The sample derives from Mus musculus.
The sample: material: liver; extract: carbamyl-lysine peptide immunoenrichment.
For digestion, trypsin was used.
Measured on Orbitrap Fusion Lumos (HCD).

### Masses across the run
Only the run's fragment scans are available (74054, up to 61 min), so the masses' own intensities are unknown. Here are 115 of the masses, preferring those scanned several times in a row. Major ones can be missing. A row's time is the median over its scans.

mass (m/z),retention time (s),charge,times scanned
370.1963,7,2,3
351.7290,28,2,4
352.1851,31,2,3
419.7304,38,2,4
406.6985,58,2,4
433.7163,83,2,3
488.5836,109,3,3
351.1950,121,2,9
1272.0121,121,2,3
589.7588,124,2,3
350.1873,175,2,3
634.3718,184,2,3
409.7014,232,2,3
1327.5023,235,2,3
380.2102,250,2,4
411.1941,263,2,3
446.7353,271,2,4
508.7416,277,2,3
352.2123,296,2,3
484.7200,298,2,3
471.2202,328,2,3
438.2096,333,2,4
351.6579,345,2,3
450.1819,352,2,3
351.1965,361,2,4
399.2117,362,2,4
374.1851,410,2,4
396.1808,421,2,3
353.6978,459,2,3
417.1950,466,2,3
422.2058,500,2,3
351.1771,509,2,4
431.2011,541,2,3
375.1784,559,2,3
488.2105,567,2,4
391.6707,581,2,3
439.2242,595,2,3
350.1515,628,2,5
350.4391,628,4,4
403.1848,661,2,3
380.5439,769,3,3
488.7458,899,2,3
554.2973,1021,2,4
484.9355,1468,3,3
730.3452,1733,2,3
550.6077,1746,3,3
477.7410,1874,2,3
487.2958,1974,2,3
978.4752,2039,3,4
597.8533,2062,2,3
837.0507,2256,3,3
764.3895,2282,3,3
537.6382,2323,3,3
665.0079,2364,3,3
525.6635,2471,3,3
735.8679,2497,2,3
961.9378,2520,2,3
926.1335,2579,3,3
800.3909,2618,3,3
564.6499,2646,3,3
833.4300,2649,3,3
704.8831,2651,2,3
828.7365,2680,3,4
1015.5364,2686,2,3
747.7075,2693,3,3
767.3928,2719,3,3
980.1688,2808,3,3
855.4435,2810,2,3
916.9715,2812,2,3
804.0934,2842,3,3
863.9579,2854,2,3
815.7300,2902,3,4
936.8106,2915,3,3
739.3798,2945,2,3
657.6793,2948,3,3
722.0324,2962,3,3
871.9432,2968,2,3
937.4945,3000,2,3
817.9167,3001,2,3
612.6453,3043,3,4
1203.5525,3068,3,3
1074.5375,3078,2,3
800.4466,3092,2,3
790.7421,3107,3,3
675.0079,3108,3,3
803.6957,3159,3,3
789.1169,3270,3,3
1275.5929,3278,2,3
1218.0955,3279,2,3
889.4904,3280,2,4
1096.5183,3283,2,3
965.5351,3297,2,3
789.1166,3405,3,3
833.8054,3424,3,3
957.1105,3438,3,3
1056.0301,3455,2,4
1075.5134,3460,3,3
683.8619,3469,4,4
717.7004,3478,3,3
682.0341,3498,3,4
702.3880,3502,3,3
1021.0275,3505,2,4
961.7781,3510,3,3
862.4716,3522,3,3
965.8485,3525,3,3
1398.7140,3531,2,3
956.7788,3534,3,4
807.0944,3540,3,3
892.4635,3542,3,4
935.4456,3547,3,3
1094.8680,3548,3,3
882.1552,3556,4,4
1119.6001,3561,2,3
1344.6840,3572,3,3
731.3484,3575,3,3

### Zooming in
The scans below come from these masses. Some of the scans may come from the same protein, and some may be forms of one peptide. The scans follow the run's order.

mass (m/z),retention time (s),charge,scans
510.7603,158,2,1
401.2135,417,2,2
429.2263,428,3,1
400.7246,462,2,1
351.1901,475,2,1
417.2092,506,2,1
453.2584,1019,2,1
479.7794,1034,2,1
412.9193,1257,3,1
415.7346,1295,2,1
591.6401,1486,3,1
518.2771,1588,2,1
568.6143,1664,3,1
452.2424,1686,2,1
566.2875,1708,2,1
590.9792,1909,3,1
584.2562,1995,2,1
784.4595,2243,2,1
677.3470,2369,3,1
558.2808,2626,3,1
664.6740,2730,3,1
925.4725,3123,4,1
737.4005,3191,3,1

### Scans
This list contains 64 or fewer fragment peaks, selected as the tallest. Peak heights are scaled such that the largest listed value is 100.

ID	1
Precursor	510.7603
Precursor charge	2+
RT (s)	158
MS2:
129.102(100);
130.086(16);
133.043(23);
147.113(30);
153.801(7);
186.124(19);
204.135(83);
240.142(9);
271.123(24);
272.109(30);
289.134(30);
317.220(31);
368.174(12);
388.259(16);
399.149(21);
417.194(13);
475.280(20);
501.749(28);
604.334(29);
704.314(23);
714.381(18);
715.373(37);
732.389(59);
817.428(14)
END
Call: C[Carbamidomethyl]KQESALGK
ID confidence: very strong
Protein: A-kinase anchor protein 1, mitochondrial (Akap1, O08715)
Annotated peaks: 129.102 (y1-18), 130.086 (y1-17), 133.043 (a1), 147.113 (y1), 186.124 (y2-18), 204.135 (y2), 271.123 (b2-18), 272.109 (b2-17), 289.134 (b2), 317.220 (y3), 388.259 (y4), 417.194 (b3), 604.334 (y6), 704.314 (b6), 714.381 (y7-18), 715.373 (y7-17), 732.389 (y7)

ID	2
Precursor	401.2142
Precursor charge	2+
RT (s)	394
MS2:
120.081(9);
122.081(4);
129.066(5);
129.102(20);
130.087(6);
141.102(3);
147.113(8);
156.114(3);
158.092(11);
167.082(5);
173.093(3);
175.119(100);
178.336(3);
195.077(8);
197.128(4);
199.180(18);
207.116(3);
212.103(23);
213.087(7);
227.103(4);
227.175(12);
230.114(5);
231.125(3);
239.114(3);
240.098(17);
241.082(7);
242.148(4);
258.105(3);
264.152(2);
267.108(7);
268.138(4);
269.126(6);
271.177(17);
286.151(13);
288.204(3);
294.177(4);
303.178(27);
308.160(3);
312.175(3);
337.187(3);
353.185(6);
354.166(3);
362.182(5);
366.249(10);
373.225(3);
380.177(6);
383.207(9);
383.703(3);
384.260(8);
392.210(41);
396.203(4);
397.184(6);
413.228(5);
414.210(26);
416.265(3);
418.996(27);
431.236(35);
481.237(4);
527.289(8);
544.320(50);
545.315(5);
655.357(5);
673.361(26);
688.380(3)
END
Call: QELQAGR
ID confidence: very strong
Protein: C-type lectin domain family 10 member A (Clec10a, P49300)
Annotated peaks: 129.066 (int(AG)), 158.092 (y1-17), 175.119 (y1), 230.114 (a2), 240.098 (b2-18), 241.082 (b2-17), 242.148 (int(LQ)), 258.105 (b2), 264.152 (y5-17^2), 286.151 (y3-17), 303.178 (y3), 337.187 (y6^2), 353.185 (b3-18), 354.166 (b3-17), 392.210 (precursor-18^2), 413.228 (y4-18), 414.210 (y4-17), 431.236 (y4), 481.237 (b4-18), 527.289 (y5-17), 544.320 (y5), 655.357 (y6-18), 673.361 (y6)

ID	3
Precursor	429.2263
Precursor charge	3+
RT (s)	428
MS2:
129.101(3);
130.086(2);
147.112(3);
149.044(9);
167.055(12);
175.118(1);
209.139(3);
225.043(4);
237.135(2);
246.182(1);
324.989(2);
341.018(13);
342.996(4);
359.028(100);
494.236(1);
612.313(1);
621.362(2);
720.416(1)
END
Call: unknown

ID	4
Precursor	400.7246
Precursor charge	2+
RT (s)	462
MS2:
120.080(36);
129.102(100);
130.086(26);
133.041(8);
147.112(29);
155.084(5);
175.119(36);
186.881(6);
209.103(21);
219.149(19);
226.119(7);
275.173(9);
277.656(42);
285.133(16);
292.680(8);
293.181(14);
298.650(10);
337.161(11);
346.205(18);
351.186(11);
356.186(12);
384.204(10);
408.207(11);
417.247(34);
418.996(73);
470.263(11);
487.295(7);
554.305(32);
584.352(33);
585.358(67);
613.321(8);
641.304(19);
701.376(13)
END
Call: VFHAAGAK
ID confidence: very strong
Protein: Dehydrogenase/reductase SDR family member 7B (Dhrs7b, Q99J47)
Annotated peaks: 120.080 (immonium F), 129.102 (y1-18), 130.086 (y1-17), 147.112 (y1), 219.149 (a2), 275.173 (y3), 277.656 (y6^2), 337.161 (int(HAAG)), 346.205 (y4), 351.186 (y7^2), 384.204 (b3), 417.247 (y5), 554.305 (y6), 701.376 (y7)

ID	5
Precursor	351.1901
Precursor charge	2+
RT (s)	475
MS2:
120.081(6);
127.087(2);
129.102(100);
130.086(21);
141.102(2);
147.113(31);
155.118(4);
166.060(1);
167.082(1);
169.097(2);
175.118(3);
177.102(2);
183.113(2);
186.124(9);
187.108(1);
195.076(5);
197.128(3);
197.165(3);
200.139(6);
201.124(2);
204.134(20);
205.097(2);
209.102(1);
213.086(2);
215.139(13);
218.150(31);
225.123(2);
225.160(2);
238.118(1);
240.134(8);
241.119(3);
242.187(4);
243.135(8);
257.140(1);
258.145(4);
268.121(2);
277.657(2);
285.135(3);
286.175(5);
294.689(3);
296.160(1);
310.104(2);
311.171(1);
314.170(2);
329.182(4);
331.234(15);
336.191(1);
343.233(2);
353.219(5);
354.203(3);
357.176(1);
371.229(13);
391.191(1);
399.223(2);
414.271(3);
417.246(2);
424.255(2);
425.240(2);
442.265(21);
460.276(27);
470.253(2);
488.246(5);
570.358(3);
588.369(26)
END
Compared with scan 4, this peptide measures about 99.07 Da lighter. Recurring here: scan 4's y1, y5 and y6^2. Shifted by that mass: scan 4's b3 to 285.135 (b2 here).
Call: FHAAGAK
ID confidence: strong
Protein: Dehydrogenase/reductase SDR family member 7B (Dhrs7b, Q99J47)
Annotated peaks: 120.081 (immonium F), 129.102 (y1-18), 130.086 (y1-17), 147.113 (y1), 200.139 (y2-18), 201.124 (y2-17), 218.150 (y2), 257.140 (a2), 258.145 (y3-17), 277.657 (y6^2), 285.135 (b2), 329.182 (y4-17), 417.246 (y5)

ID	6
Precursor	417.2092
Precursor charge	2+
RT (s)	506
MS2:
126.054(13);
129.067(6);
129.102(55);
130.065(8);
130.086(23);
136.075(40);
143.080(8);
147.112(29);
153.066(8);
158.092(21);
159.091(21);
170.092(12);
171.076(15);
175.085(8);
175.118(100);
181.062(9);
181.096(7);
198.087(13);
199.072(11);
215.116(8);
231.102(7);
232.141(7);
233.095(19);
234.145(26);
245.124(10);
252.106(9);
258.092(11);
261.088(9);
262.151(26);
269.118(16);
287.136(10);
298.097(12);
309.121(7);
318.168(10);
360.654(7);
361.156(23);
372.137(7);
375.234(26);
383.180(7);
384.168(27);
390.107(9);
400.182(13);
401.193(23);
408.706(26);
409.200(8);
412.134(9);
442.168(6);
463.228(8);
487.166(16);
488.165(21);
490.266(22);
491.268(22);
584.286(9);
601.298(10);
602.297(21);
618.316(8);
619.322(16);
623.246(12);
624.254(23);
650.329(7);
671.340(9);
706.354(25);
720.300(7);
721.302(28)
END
Call: QSQDLSR
ID confidence: very strong
Protein: Mitochondrial fission regulator 1-like (Mtfr1l, Q9CWE0)
Annotated peaks: 158.092 (y1-17), 175.118 (y1), 198.087 (b2-18), 199.072 (b2-17), 245.124 (y2-17), 262.151 (y2), 375.234 (y3), 490.266 (y4), 601.298 (y5-17), 618.316 (y5)

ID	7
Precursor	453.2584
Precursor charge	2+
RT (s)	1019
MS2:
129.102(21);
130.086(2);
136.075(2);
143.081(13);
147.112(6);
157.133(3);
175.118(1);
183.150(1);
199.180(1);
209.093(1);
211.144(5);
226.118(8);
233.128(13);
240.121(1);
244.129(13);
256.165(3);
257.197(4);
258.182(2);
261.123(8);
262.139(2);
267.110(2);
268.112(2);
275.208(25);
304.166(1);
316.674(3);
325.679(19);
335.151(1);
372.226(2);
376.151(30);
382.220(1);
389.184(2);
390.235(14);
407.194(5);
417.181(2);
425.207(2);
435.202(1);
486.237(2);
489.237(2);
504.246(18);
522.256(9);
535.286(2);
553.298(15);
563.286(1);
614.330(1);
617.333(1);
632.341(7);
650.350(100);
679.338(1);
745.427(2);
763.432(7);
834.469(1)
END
Call: AAIPYDKK
ID confidence: very strong
Protein: CD302 antigen (Cd302, Q9DCG2)
Annotated peaks: 129.102 (y1-18), 130.086 (y1-17), 136.075 (immonium Y), 143.081 (b2), 147.112 (y1), 183.150 (int(IP-28)), 211.144 (int(IP)), 233.128 (int(PY-28)), 244.129 (int(DK)), 256.165 (b3), 257.197 (y2-18), 258.182 (y2-17), 261.123 (int(PY)), 275.208 (y2), 316.674 (y5-18^2), 325.679 (y5^2), 372.226 (y3-18), 376.151 (int(PYD)), 382.220 (y6^2), 390.235 (y3), 407.194 (int(YDK)), 489.237 (int(IPYD)), 504.246 (int(PYDK)), 535.286 (y4-18), 553.298 (y4), 632.341 (y5-18), 650.350 (y5), 745.427 (y6-18), 763.432 (y6), 834.469 (y7)

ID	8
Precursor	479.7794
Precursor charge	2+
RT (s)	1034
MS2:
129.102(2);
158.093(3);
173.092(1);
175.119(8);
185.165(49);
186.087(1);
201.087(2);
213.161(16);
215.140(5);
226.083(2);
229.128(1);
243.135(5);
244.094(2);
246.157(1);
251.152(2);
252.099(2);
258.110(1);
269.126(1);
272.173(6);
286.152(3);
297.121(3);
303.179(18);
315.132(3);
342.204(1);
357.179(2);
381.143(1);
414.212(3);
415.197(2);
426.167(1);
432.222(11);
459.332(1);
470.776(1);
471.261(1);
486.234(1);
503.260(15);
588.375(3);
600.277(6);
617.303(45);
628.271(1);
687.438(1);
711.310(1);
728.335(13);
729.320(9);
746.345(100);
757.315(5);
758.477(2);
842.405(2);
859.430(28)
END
Call: EAAVEALKK
ID confidence: moderate
Other candidates: AEGRIRTR - very weak
The evidence is split between these peptides.
Protein: NAD(P)H dehydrogenase [quinone] 1 (Nqo1, Q64669), if the peptide is right
Annotated peaks, assuming the first: 129.102 (y1-18), 173.092 (a2), 201.087 (b2), 459.332 (y4), 470.776 (precursor-18^2), 471.261 (precursor-17^2), 588.375 (y5), 687.438 (y6), 758.477 (y7)
Likely interfering peptide: VLENAEGAR/2 at m/z 479.75, with 175.119 (y1), 213.161 (b2), 246.157 (y2), 303.179 (y3), 342.204 (b3), 432.222 (y4), 503.260 (y5), 617.303 (y6), 746.345 (y7), 859.430 (y8)

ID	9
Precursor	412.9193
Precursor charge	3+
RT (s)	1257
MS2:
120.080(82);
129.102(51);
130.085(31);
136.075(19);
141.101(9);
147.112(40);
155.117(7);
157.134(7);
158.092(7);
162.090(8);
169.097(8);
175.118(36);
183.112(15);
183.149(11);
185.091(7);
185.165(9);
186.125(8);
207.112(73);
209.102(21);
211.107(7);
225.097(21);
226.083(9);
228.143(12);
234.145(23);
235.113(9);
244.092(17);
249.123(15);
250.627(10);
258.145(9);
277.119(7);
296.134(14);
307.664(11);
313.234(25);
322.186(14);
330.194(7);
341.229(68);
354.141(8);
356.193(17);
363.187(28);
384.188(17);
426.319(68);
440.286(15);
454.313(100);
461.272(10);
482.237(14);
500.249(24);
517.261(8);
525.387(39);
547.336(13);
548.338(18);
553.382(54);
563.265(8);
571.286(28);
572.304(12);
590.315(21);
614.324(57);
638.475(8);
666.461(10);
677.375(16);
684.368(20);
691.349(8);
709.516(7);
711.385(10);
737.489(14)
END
Call: RALIVLAHSEK
ID confidence: very strong
Protein: NAD(P)H dehydrogenase [quinone] 1 (Nqo1, Q64669)
Annotated peaks: 129.102 (y1-18), 130.085 (y1-17), 147.112 (y1), 228.143 (b2), 250.627 (y4^2), 258.145 (y2-18), 296.134 (int(AHS)), 313.234 (a3), 322.186 (int(LAH)), 341.229 (b3), 354.141 (int(HSE)), 363.187 (y3), 426.319 (a4), 454.313 (b4), 482.237 (y4-18), 500.249 (y4), 525.387 (a5), 553.382 (b5), 571.286 (y5), 638.475 (a6), 666.461 (b6), 684.368 (y6), 737.489 (b7)

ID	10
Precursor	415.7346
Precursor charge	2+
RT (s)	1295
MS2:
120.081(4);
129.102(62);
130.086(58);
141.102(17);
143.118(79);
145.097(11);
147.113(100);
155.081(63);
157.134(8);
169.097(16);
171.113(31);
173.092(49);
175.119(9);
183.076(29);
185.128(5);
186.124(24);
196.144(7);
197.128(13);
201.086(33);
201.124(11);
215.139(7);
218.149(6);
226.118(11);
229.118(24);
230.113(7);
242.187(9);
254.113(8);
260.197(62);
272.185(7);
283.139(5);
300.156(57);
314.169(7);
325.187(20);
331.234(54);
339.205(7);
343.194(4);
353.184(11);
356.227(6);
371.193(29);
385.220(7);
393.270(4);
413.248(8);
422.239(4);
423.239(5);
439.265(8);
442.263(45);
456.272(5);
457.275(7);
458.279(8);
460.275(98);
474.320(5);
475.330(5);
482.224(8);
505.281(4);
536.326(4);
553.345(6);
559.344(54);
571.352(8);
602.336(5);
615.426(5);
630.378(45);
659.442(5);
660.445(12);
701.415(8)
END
Call: EAAVEALK
ID confidence: very strong
Protein: NAD(P)H dehydrogenase [quinone] 1 (Nqo1, Q64669)
Annotated peaks: 129.102 (y1-18), 130.086 (y1-17), 143.118 (int(AV-28)), 147.113 (y1), 157.134 (int(AL-28)), 171.113 (int(AV)), 173.092 (a2), 183.076 (b2-18), 185.128 (int(AL)), 201.086 (b2), 201.124 (int(VE-28)), 229.118 (int(VE)), 242.187 (y2-18), 254.113 (b3-18), 260.197 (y2), 300.156 (int(AVE)), 314.169 (int(EAL)), 331.234 (y3), 343.194 (a4), 353.184 (b4-18), 371.193 (b4), 442.263 (y4-18), 460.275 (y4), 482.224 (b5-18), 559.344 (y5), 630.378 (y6), 701.415 (y7)

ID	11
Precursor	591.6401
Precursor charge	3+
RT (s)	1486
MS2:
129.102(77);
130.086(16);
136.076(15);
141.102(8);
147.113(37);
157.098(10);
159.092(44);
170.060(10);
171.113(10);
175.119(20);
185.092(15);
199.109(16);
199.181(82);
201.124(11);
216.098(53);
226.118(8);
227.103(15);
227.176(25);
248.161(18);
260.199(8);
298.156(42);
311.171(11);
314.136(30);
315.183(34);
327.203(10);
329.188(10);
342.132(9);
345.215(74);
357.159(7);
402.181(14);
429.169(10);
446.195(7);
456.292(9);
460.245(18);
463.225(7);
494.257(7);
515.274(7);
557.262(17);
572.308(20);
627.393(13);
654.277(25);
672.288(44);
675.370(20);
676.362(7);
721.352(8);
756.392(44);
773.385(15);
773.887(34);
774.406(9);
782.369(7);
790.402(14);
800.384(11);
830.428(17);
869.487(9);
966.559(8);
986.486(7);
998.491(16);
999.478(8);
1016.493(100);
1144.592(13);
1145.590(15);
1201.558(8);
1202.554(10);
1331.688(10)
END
Call: ILSQ[Deamidated]WKPEDSKDPTK
ID confidence: strong
Protein: Kynurenine/alpha-aminoadipate aminotransferase, mitochondrial (Aadat, Q9WVM8)
Annotated peaks: 129.102 (y1-18), 130.086 (y1-17), 147.113 (y1), 159.092 (immonium W), 171.113 (int(PT-28)), 199.109 (int(PT)), 199.181 (a2), 201.124 (int(LS)), 227.103 (int(PE)), 227.176 (b2), 248.161 (y2), 314.136 (int(DPT)), 315.183 (int(WK)), 327.203 (y3-18), 329.188 (y6-18^2), 342.132 (int(PED)), 345.215 (y3), 460.245 (y4), 557.262 (int(PEDSK)), 672.288 (int(PEDSKD)), 675.370 (y6), 721.352 (y12-18^2), 773.385 (y7-17), 773.887 (y13^2), 790.402 (y7), 830.428 (y14^2), 998.491 (y9-18), 999.478 (y9-17), 1016.493 (y9), 1144.592 (y10), 1145.590 (y10 isotope)

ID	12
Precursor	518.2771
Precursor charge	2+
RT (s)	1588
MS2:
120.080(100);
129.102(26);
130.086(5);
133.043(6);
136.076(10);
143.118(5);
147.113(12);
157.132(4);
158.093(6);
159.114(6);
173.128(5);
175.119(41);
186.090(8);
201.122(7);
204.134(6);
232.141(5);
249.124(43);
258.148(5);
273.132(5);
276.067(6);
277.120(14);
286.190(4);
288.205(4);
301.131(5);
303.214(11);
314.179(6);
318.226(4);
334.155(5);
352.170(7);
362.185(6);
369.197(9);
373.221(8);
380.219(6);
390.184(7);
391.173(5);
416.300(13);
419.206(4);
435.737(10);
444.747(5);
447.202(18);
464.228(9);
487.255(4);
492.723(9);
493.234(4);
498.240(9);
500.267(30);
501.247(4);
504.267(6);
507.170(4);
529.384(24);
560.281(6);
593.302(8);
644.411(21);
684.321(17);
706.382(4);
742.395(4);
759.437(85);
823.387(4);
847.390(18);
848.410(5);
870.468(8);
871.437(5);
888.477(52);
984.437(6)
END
Call: FEDDLIKR
ID confidence: very strong
Protein: Kynurenine/alpha-aminoadipate aminotransferase, mitochondrial (Aadat, Q9WVM8)
Annotated peaks: 120.080 (immonium F), 158.093 (y1-17), 175.119 (y1), 249.124 (a2), 277.120 (b2), 286.190 (y2-17), 303.214 (y2), 380.219 (y6^2), 416.300 (y3), 435.737 (y7-18^2), 444.747 (y7^2), 507.170 (b4), 529.384 (y4), 644.411 (y5), 759.437 (y6), 870.468 (y7-18), 888.477 (y7)

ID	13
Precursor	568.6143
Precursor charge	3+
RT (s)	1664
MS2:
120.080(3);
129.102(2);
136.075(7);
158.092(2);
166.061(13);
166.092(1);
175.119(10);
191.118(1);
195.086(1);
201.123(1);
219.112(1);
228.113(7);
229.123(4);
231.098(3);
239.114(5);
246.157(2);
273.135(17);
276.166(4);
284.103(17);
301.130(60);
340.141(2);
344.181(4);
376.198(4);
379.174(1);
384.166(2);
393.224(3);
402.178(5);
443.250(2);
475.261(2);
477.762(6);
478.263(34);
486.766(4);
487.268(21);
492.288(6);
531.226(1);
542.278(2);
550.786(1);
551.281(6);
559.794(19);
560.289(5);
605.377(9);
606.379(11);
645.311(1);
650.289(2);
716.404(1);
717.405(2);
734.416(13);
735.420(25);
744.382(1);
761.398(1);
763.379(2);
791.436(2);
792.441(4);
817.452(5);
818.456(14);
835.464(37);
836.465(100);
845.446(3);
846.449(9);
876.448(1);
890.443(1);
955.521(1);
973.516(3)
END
Call: NPVHN[Deamidated]GHALLMQDTR
ID confidence: weak
Other candidates: N[Deamidated]PVHNGHALLMQDTR - very weak
These differ only in where the modification sits.
Protein: Bifunctional 3'-phosphoadenosine 5'-phosphosulfate synthase 2 (Papss2, O88428), if the peptide is right
Annotated peaks, assuming the first: 158.092 (y1-17), 175.119 (y1), 276.166 (y2), 379.174 (b7^2), 650.289 (y5), 763.379 (y6), 876.448 (y7)

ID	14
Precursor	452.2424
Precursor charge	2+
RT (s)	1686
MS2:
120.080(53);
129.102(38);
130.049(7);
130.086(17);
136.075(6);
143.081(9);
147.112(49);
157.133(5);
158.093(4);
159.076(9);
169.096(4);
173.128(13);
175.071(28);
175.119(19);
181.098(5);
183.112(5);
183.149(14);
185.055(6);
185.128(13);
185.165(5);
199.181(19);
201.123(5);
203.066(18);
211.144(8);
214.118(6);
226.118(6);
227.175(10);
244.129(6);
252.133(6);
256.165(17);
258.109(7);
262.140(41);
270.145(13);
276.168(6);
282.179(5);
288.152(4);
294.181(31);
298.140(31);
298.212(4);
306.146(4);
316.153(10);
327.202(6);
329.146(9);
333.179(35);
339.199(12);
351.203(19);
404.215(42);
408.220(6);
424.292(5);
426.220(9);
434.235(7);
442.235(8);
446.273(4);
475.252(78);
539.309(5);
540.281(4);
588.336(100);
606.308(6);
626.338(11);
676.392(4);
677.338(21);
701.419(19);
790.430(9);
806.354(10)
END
Call: DSILAAADK
ID confidence: very strong
Protein: Kynurenine/alpha-aminoadipate aminotransferase, mitochondrial (Aadat, Q9WVM8)
Annotated peaks: 129.102 (y1-18), 130.086 (y1-17), 143.081 (int(AA)), 147.112 (y1), 157.133 (int(LA-28)), 173.128 (int(SI-28)), 175.071 (a2), 183.112 (int(SI-18)), 185.055 (b2-18), 185.128 (int(LA)), 199.181 (int(IL-28)), 201.123 (int(SI)), 203.066 (b2), 214.118 (int(AAA)), 227.175 (int(IL)), 244.129 (y2-18), 256.165 (int(LAA)), 258.109 (int(AAD)), 262.140 (y2), 288.152 (a3), 298.140 (b3-18), 298.212 (int(ILA)), 316.153 (b3), 327.202 (int(LAAA)), 329.146 (int(AAAD)), 333.179 (y3), 404.215 (y4), 475.252 (y5), 588.336 (y6), 701.419 (y7)

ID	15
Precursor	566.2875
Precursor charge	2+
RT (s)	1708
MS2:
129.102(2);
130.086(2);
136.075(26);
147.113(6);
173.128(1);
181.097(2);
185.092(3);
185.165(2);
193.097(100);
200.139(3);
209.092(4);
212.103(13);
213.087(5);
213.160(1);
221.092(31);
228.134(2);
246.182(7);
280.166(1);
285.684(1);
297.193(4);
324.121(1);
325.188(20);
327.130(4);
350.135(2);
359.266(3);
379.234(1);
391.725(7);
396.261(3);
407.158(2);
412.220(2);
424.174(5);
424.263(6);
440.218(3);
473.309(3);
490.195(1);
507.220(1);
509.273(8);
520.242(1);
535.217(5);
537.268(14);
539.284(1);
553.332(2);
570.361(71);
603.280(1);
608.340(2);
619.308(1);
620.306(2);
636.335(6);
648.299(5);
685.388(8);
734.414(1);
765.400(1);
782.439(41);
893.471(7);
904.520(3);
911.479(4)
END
Call: GYEPDPNIVK
ID confidence: very strong
Protein: Ornithine transcarbamylase, mitochondrial (Otc, P11725)
Annotated peaks: 129.102 (y1-18), 130.086 (y1-17), 136.075 (immonium Y), 147.113 (y1), 185.092 (int(PD-28)), 185.165 (int(IV-28)), 193.097 (a2), 200.139 (int(NI-28)), 212.103 (int(PN)), 213.087 (int(PD)), 213.160 (int(IV)), 221.092 (b2), 228.134 (int(NI)), 246.182 (y2), 285.684 (y5^2), 325.188 (int(PNI)), 327.130 (int(DPN)), 350.135 (b3), 359.266 (y3), 391.725 (y7^2), 473.309 (y4), 537.268 (int(PDPNI)), 553.332 (y5-17), 570.361 (y5), 636.335 (int(PDPNIV)), 685.388 (y6), 782.439 (y7), 893.471 (y8-18), 911.479 (y8)

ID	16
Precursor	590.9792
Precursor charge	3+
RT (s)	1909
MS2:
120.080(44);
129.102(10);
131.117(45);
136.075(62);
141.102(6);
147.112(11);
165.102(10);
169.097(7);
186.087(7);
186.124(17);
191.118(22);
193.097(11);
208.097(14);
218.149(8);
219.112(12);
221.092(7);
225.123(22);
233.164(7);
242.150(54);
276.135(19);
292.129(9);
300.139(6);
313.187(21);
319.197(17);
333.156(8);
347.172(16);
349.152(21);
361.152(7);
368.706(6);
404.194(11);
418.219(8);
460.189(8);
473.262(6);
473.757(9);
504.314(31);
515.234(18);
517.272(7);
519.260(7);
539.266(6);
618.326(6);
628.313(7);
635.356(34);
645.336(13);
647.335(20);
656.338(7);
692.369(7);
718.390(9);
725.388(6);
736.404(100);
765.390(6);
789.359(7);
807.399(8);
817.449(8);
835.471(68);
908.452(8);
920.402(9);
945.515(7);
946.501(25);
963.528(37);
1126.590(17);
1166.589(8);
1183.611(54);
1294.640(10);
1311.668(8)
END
Call: LQAFQGYQVTMK[Carbamidomethyl]TAK
ID confidence: strong
Protein: Ornithine transcarbamylase, mitochondrial (Otc, P11725)
Annotated peaks: 120.080 (immonium F), 129.102 (y1-18), 136.075 (immonium Y), 147.112 (y1), 186.087 (int(QG)), 191.118 (int(AF-28)), 193.097 (int(GY-28)), 218.149 (y2), 219.112 (int(AF)), 221.092 (int(GY)), 225.123 (b2-17), 242.150 (b2), 276.135 (int(FQ)), 292.129 (int(YQ)), 313.187 (b3), 319.197 (y3), 333.156 (int(FQG)), 347.172 (int(QAF)), 349.152 (int(QGY)), 368.706 (y6^2), 404.194 (int(AFQG)), 473.262 (y8-18^2), 473.757 (y8-17^2), 504.314 (y4), 519.260 (int(TMK[Carbamidomethyl]T)), 618.326 (y5-17), 628.313 (b6-17), 635.356 (y5), 645.336 (b6), 647.335 (y11-18^2), 656.338 (y11^2), 718.390 (y6-18), 736.404 (y6), 765.390 (y13^2), 817.449 (y7-18), 835.471 (y7), 945.515 (y8-18), 946.501 (y8-17), 963.528 (y8), 1126.590 (y9), 1166.589 (y10-17), 1183.611 (y10), 1294.640 (y11-17), 1311.668 (y11)

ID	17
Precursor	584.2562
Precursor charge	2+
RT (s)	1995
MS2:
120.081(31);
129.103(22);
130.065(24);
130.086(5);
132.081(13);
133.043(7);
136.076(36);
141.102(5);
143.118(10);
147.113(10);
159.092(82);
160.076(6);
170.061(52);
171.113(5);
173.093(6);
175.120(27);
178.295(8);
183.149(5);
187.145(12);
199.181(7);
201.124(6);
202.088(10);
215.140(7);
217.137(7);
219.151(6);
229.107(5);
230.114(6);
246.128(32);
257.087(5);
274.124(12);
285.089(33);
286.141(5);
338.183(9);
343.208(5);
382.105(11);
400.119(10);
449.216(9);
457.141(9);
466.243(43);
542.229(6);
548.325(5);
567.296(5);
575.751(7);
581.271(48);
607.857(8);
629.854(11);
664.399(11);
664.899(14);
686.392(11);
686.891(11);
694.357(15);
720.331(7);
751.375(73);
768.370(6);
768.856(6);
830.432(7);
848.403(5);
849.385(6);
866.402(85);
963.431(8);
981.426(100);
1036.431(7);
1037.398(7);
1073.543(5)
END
Call: WDDGLDQYR
ID confidence: very strong
Protein: Bifunctional 3'-phosphoadenosine 5'-phosphosulfate synthase 2 (Papss2, O88428)
Annotated peaks: 136.076 (immonium Y), 143.118 (int(GL-28)), 159.092 (immonium W), 171.113 (int(GL)), 175.120 (y1), 286.141 (int(DGL)), 338.183 (y2), 449.216 (y3-17), 466.243 (y3), 575.751 (precursor-17^2), 581.271 (y4), 694.357 (y5), 751.375 (y6), 849.385 (y7-17), 866.402 (y7), 981.426 (y8)

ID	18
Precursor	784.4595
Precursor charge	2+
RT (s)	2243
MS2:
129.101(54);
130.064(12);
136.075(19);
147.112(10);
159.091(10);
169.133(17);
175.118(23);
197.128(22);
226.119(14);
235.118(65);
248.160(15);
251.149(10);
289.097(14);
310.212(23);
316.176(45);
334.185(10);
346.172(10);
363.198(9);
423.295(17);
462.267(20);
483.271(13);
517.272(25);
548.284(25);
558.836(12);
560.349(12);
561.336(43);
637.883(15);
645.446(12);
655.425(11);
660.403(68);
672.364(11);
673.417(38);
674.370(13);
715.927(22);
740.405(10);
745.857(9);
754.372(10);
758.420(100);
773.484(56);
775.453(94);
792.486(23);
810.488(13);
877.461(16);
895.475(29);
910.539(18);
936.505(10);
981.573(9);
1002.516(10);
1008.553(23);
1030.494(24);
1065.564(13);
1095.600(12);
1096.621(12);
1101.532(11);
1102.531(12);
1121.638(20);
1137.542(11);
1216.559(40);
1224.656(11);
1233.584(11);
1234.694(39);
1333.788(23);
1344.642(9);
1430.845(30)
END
Call: HPVLLLHPLGGWTK
ID confidence: very strong
Protein: Bifunctional 3'-phosphoadenosine 5'-phosphosulfate synthase 2 (Papss2, O88428)
Annotated peaks: 129.101 (y1-18), 147.112 (y1), 159.091 (immonium W), 169.133 (int(PV-28)), 197.128 (int(PV)), 235.118 (b2), 248.160 (y2), 251.149 (int(LH)), 310.212 (int(PVL)), 316.176 (b3-18), 334.185 (b3), 423.295 (int(PVLL)), 548.284 (y5), 558.836 (b11-18^2), 560.349 (b5), 561.336 (y10^2), 655.425 (b6-18), 715.927 (y13^2), 740.405 (y7-18), 758.420 (y7), 775.453 (precursor-18^2), 792.486 (b7-18), 810.488 (b7), 877.461 (y8-18), 895.475 (y8), 1008.553 (y9), 1121.638 (y10), 1333.788 (y12), 1430.845 (y13)

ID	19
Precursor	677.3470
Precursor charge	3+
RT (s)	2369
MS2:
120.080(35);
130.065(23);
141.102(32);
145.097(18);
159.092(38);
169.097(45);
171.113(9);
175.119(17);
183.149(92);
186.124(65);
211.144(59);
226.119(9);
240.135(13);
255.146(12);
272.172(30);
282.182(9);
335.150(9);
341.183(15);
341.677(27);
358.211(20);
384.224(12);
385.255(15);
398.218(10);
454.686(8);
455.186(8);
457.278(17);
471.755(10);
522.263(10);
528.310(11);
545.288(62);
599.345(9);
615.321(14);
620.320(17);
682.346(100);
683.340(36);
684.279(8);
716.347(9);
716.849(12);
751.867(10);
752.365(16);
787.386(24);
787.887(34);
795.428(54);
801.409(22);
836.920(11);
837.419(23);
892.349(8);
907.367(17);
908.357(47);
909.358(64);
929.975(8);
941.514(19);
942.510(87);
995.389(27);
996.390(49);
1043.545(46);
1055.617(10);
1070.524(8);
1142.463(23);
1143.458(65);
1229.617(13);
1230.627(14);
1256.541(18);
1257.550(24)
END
Call: TAK[Carbamidomethyl]VAASDWTFLHC[Carbamidomethyl]LPR
ID confidence: moderate
Other candidates: [Carbamidomethyl]-TAKVAASDWTFLHC[Carbamidomethyl]LPR - very weak
These differ only in where the modification sits.
Protein: Ornithine transcarbamylase, mitochondrial (Otc, P11725), if the peptide is right
Annotated peaks, assuming the first: 120.080 (immonium F), 145.097 (a2), 159.092 (immonium W), 171.113 (int(VA)), 175.119 (y1), 183.149 (int(LP-28)), 211.144 (int(LP)), 255.146 (y2-17), 272.172 (y2), 341.183 (b3-17), 341.677 (y5^2), 358.211 (b3), 385.255 (y3), 398.218 (y6^2), 457.278 (b4), 471.755 (y7^2), 528.310 (b5), 545.288 (y4), 599.345 (b6), 615.321 (y9^2), 682.346 (y5), 716.347 (y11^2), 716.849 (y11^2 isotope), 751.867 (y12^2), 752.365 (y12^2 isotope), 787.386 (y13^2), 787.887 (y13^2 isotope), 795.428 (y6), 801.409 (b8), 836.920 (y14^2), 942.510 (y7), 1043.545 (y8), 1070.524 (b10-18), 1229.617 (y9), 1230.627 (y9 isotope)

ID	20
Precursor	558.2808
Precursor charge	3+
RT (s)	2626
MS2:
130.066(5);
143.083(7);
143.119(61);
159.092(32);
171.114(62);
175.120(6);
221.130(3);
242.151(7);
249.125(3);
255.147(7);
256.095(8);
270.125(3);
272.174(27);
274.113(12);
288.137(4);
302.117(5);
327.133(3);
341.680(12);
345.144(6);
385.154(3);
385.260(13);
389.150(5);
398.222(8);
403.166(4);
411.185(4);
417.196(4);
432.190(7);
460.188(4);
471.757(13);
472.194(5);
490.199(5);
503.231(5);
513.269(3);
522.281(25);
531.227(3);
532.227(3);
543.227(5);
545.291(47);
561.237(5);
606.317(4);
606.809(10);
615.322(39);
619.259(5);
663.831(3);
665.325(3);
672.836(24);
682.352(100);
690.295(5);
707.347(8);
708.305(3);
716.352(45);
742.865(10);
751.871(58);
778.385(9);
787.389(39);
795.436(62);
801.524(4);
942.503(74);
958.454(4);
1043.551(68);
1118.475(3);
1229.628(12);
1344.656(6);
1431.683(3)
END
Call: VAASDWTFLHC[Carbamidomethyl]LPR
ID confidence: very strong
Protein: Ornithine transcarbamylase, mitochondrial (Otc, P11725)
Annotated peaks: 143.083 (int(AA)), 143.119 (a2), 159.092 (immonium W), 171.114 (b2), 175.120 (y1), 221.130 (int(TF-28)), 242.151 (b3), 249.125 (int(TF)), 255.147 (y2-17), 270.125 (int(WT-18)), 272.174 (y2), 288.137 (int(WT)), 302.117 (int(DW)), 341.680 (y5^2), 345.144 (int(AASD)), 385.154 (int(DWT-18)), 385.260 (y3), 389.150 (int(SDW)), 398.222 (y6^2), 403.166 (int(DWT)), 411.185 (int(LHC[Carbamidomethyl])), 460.188 (int(ASDW)), 471.757 (y7^2), 490.199 (int(SDWT)), 522.281 (y8^2), 545.291 (y4), 606.317 (y9-18^2), 606.809 (y9-17^2), 615.322 (y9^2), 663.831 (y10-18^2), 665.325 (y5-17), 672.836 (y10^2), 682.352 (y5), 707.347 (y11-18^2), 716.352 (y11^2), 742.865 (y12-18^2), 751.871 (y12^2), 778.385 (y13-18^2), 787.389 (y13^2), 795.436 (y6), 942.503 (y7), 1043.551 (y8), 1229.628 (y9), 1344.656 (y10), 1431.683 (y11)

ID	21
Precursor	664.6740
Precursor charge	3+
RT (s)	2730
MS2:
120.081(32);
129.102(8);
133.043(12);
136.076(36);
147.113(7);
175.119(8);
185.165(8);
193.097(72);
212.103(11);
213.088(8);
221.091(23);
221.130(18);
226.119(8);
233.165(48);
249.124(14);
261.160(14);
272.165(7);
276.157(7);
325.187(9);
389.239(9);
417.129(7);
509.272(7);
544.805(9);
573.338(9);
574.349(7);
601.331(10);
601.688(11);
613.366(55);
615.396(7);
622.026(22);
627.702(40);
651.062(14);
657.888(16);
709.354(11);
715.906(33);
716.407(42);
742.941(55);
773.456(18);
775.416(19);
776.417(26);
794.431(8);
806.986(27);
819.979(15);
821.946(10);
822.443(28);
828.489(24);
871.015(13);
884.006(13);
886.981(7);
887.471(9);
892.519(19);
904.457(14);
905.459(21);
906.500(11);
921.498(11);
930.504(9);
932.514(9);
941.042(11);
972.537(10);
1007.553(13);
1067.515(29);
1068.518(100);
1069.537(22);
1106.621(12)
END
Against scan 15, this peptide measures about 860.44 Da heavier. Shared peaks include scan 15's b2 and y1. Shifted by that mass, divided by the ion's charge: scan 15's y2 to 1106.621 (y9 here), y5^2 to 715.906 (y12^2 here), y7^2 to 821.946 (y14^2 here).
Call: GYEPDPNIVK[Carbamidomethyl]LAEQYAK
ID confidence: strong
Protein: Ornithine transcarbamylase, mitochondrial (Otc, P11725)
Annotated peaks: 129.102 (y1-18), 136.076 (immonium Y), 147.113 (y1), 193.097 (a2), 221.091 (b2), 325.187 (int(PNI)), 509.272 (y4), 544.805 (y9-18^2), 709.354 (y6), 715.906 (y12^2), 716.407 (y12^2 isotope), 821.946 (y14^2), 822.443 (y7), 1007.553 (y8), 1106.621 (y9)

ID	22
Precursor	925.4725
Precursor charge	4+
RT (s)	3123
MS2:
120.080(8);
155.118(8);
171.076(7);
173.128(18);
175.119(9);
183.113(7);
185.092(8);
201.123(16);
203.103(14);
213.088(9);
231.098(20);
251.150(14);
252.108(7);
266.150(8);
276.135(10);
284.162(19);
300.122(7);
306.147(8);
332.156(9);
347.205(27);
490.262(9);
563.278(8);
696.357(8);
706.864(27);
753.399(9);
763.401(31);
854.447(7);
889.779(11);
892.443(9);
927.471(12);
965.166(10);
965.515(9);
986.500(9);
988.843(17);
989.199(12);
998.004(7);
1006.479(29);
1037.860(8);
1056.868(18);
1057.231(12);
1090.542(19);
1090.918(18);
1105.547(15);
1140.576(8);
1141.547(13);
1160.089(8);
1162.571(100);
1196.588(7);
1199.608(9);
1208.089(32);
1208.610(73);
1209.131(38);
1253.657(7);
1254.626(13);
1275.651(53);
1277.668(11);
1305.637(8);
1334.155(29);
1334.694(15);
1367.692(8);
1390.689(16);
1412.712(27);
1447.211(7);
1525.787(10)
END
Call: LSTETGFALLGGHPSFLTTQDIHLGVNESLTDTAR
ID confidence: strong
Protein: Ornithine transcarbamylase, mitochondrial (Otc, P11725)
Annotated peaks: 120.080 (immonium F), 173.128 (a2), 175.119 (y1), 183.113 (b2-18), 185.092 (int(PS)), 201.123 (b2), 203.103 (int(TT)), 213.088 (int(TE-18)), 231.098 (int(TE)), 251.150 (int(IH)), 252.108 (int(GGH)), 276.135 (int(GFA)), 284.162 (b3-18), 306.147 (int(TGF)), 347.205 (y3), 563.278 (y5), 706.864 (y13^2), 763.401 (y7), 892.443 (y8), 1006.479 (y9), 1105.547 (y10), 1162.571 (y11), 1199.608 (y22-17^2), 1275.651 (y12), 1412.712 (y13), 1525.787 (y14)

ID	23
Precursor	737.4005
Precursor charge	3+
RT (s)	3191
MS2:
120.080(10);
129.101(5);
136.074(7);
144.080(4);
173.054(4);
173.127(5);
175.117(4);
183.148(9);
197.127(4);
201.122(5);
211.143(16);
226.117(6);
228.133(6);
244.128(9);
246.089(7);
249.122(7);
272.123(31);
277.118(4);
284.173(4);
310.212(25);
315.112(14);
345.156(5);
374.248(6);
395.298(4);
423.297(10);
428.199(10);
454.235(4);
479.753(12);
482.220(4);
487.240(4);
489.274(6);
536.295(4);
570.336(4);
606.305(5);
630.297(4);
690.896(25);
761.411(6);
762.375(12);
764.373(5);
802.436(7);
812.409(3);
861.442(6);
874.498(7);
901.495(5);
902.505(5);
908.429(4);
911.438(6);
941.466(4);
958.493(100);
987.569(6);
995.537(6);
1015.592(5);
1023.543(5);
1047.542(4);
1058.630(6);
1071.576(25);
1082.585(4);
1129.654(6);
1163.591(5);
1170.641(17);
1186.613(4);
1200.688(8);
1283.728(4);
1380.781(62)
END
Call: DGVINMSIPIVLPVSADDKAR
ID confidence: very strong
Protein: Bifunctional 3'-phosphoadenosine 5'-phosphosulfate synthase 2 (Papss2, O88428)
Annotated peaks: 173.054 (b2), 173.127 (int(SI-28)), 175.117 (y1), 183.148 (int(IP-28)), 197.127 (int(PV)), 201.122 (int(SI)), 211.143 (int(IP)), 228.133 (int(IN)), 244.128 (a3), 246.089 (int(NM)), 272.123 (b3), 310.212 (int(PIV)), 374.248 (y3), 423.297 (int(IPIV)), 479.753 (y9^2), 482.220 (b5-17), 489.274 (y4), 536.295 (y10^2), 630.297 (b6), 690.896 (y13^2), 762.375 (y7), 812.409 (b8-18), 861.442 (y8), 941.466 (y9-17), 958.493 (y9), 1071.576 (y10), 1170.641 (y11), 1283.728 (y12), 1380.781 (y13)

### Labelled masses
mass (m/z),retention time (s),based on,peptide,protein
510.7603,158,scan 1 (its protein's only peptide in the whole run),C[Carbamidomethyl]KQESALGK,Akap1 (rests on one peptide)
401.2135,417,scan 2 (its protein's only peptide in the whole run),QELQAGR,Clec10a (rests on one peptide)
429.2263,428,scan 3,unlabelled,-
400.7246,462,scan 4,VFHAAGAK,Dhrs7b
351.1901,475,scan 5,FHAAGAK,Dhrs7b
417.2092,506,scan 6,QSQDLSR,Mtfr1l
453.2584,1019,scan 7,AAIPYDKK,Cd302
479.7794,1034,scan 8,EAAVEALKK (uncertain),"Nqo1, if the peptide is right"
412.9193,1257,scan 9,RALIVLAHSEK,Nqo1
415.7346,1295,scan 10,EAAVEALK,Nqo1
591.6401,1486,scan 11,ILSQ[Deamidated]WKPEDSKDPTK,Aadat
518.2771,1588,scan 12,FEDDLIKR,Aadat
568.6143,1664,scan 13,NPVHN[Deamidated]GHALLMQDTR (uncertain),"Papss2, if the peptide is right"
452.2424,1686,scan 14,DSILAAADK,Aadat
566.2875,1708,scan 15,GYEPDPNIVK,Otc
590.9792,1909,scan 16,LQAFQGYQVTMK[Carbamidomethyl]TAK,Otc
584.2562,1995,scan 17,WDDGLDQYR,Papss2
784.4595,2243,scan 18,HPVLLLHPLGGWTK,Papss2
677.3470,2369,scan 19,TAK[Carbamidomethyl]VAASDWTFLHC[Carbamidomethyl]LPR (uncertain),"Otc, if the peptide is right"
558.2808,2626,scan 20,VAASDWTFLHC[Carbamidomethyl]LPR,Otc
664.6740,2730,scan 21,GYEPDPNIVK[Carbamidomethyl]LAEQYAK,Otc
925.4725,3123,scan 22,LSTETGFALLGGHPSFLTTQDIHLGVNESLTDTAR,Otc
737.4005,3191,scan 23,DGVINMSIPIVLPVSADDKAR,Papss2

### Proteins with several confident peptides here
- Scans 4 and 5: 2 peptides of Dehydrogenase/reductase SDR family member 7B (Dhrs7b, Q99J47). These scans cover residues 71-78 of its 323 residues.
- Scans 9 and 10: 2 peptides of NAD(P)H dehydrogenase [quinone] 1 (Nqo1, Q64669). These scans cover residues 5-15 and 24-31 of its 274 residues. Scan 8 may belong here too.
- Scans 11, 12 and 14: 3 peptides of Kynurenine/alpha-aminoadipate aminotransferase, mitochondrial (Aadat, Q9WVM8). These scans cover residues 63-70, 174-188 and 331-339 of its 425 residues.
- Scans 15, 16, 20, 21 and 22: 5 peptides of Ornithine transcarbamylase, mitochondrial (Otc, P11725). These scans cover residues 95-129, 222-238 and 278-306 of its 354 residues. Scan 19 may belong here too.
- Scans 17, 18 and 23: 3 peptides of Bifunctional 3'-phosphoadenosine 5'-phosphosulfate synthase 2 (Papss2, O88428). These scans cover residues 295-315, 385-393 and 442-455 of its 621 residues. Scan 13 may belong here too.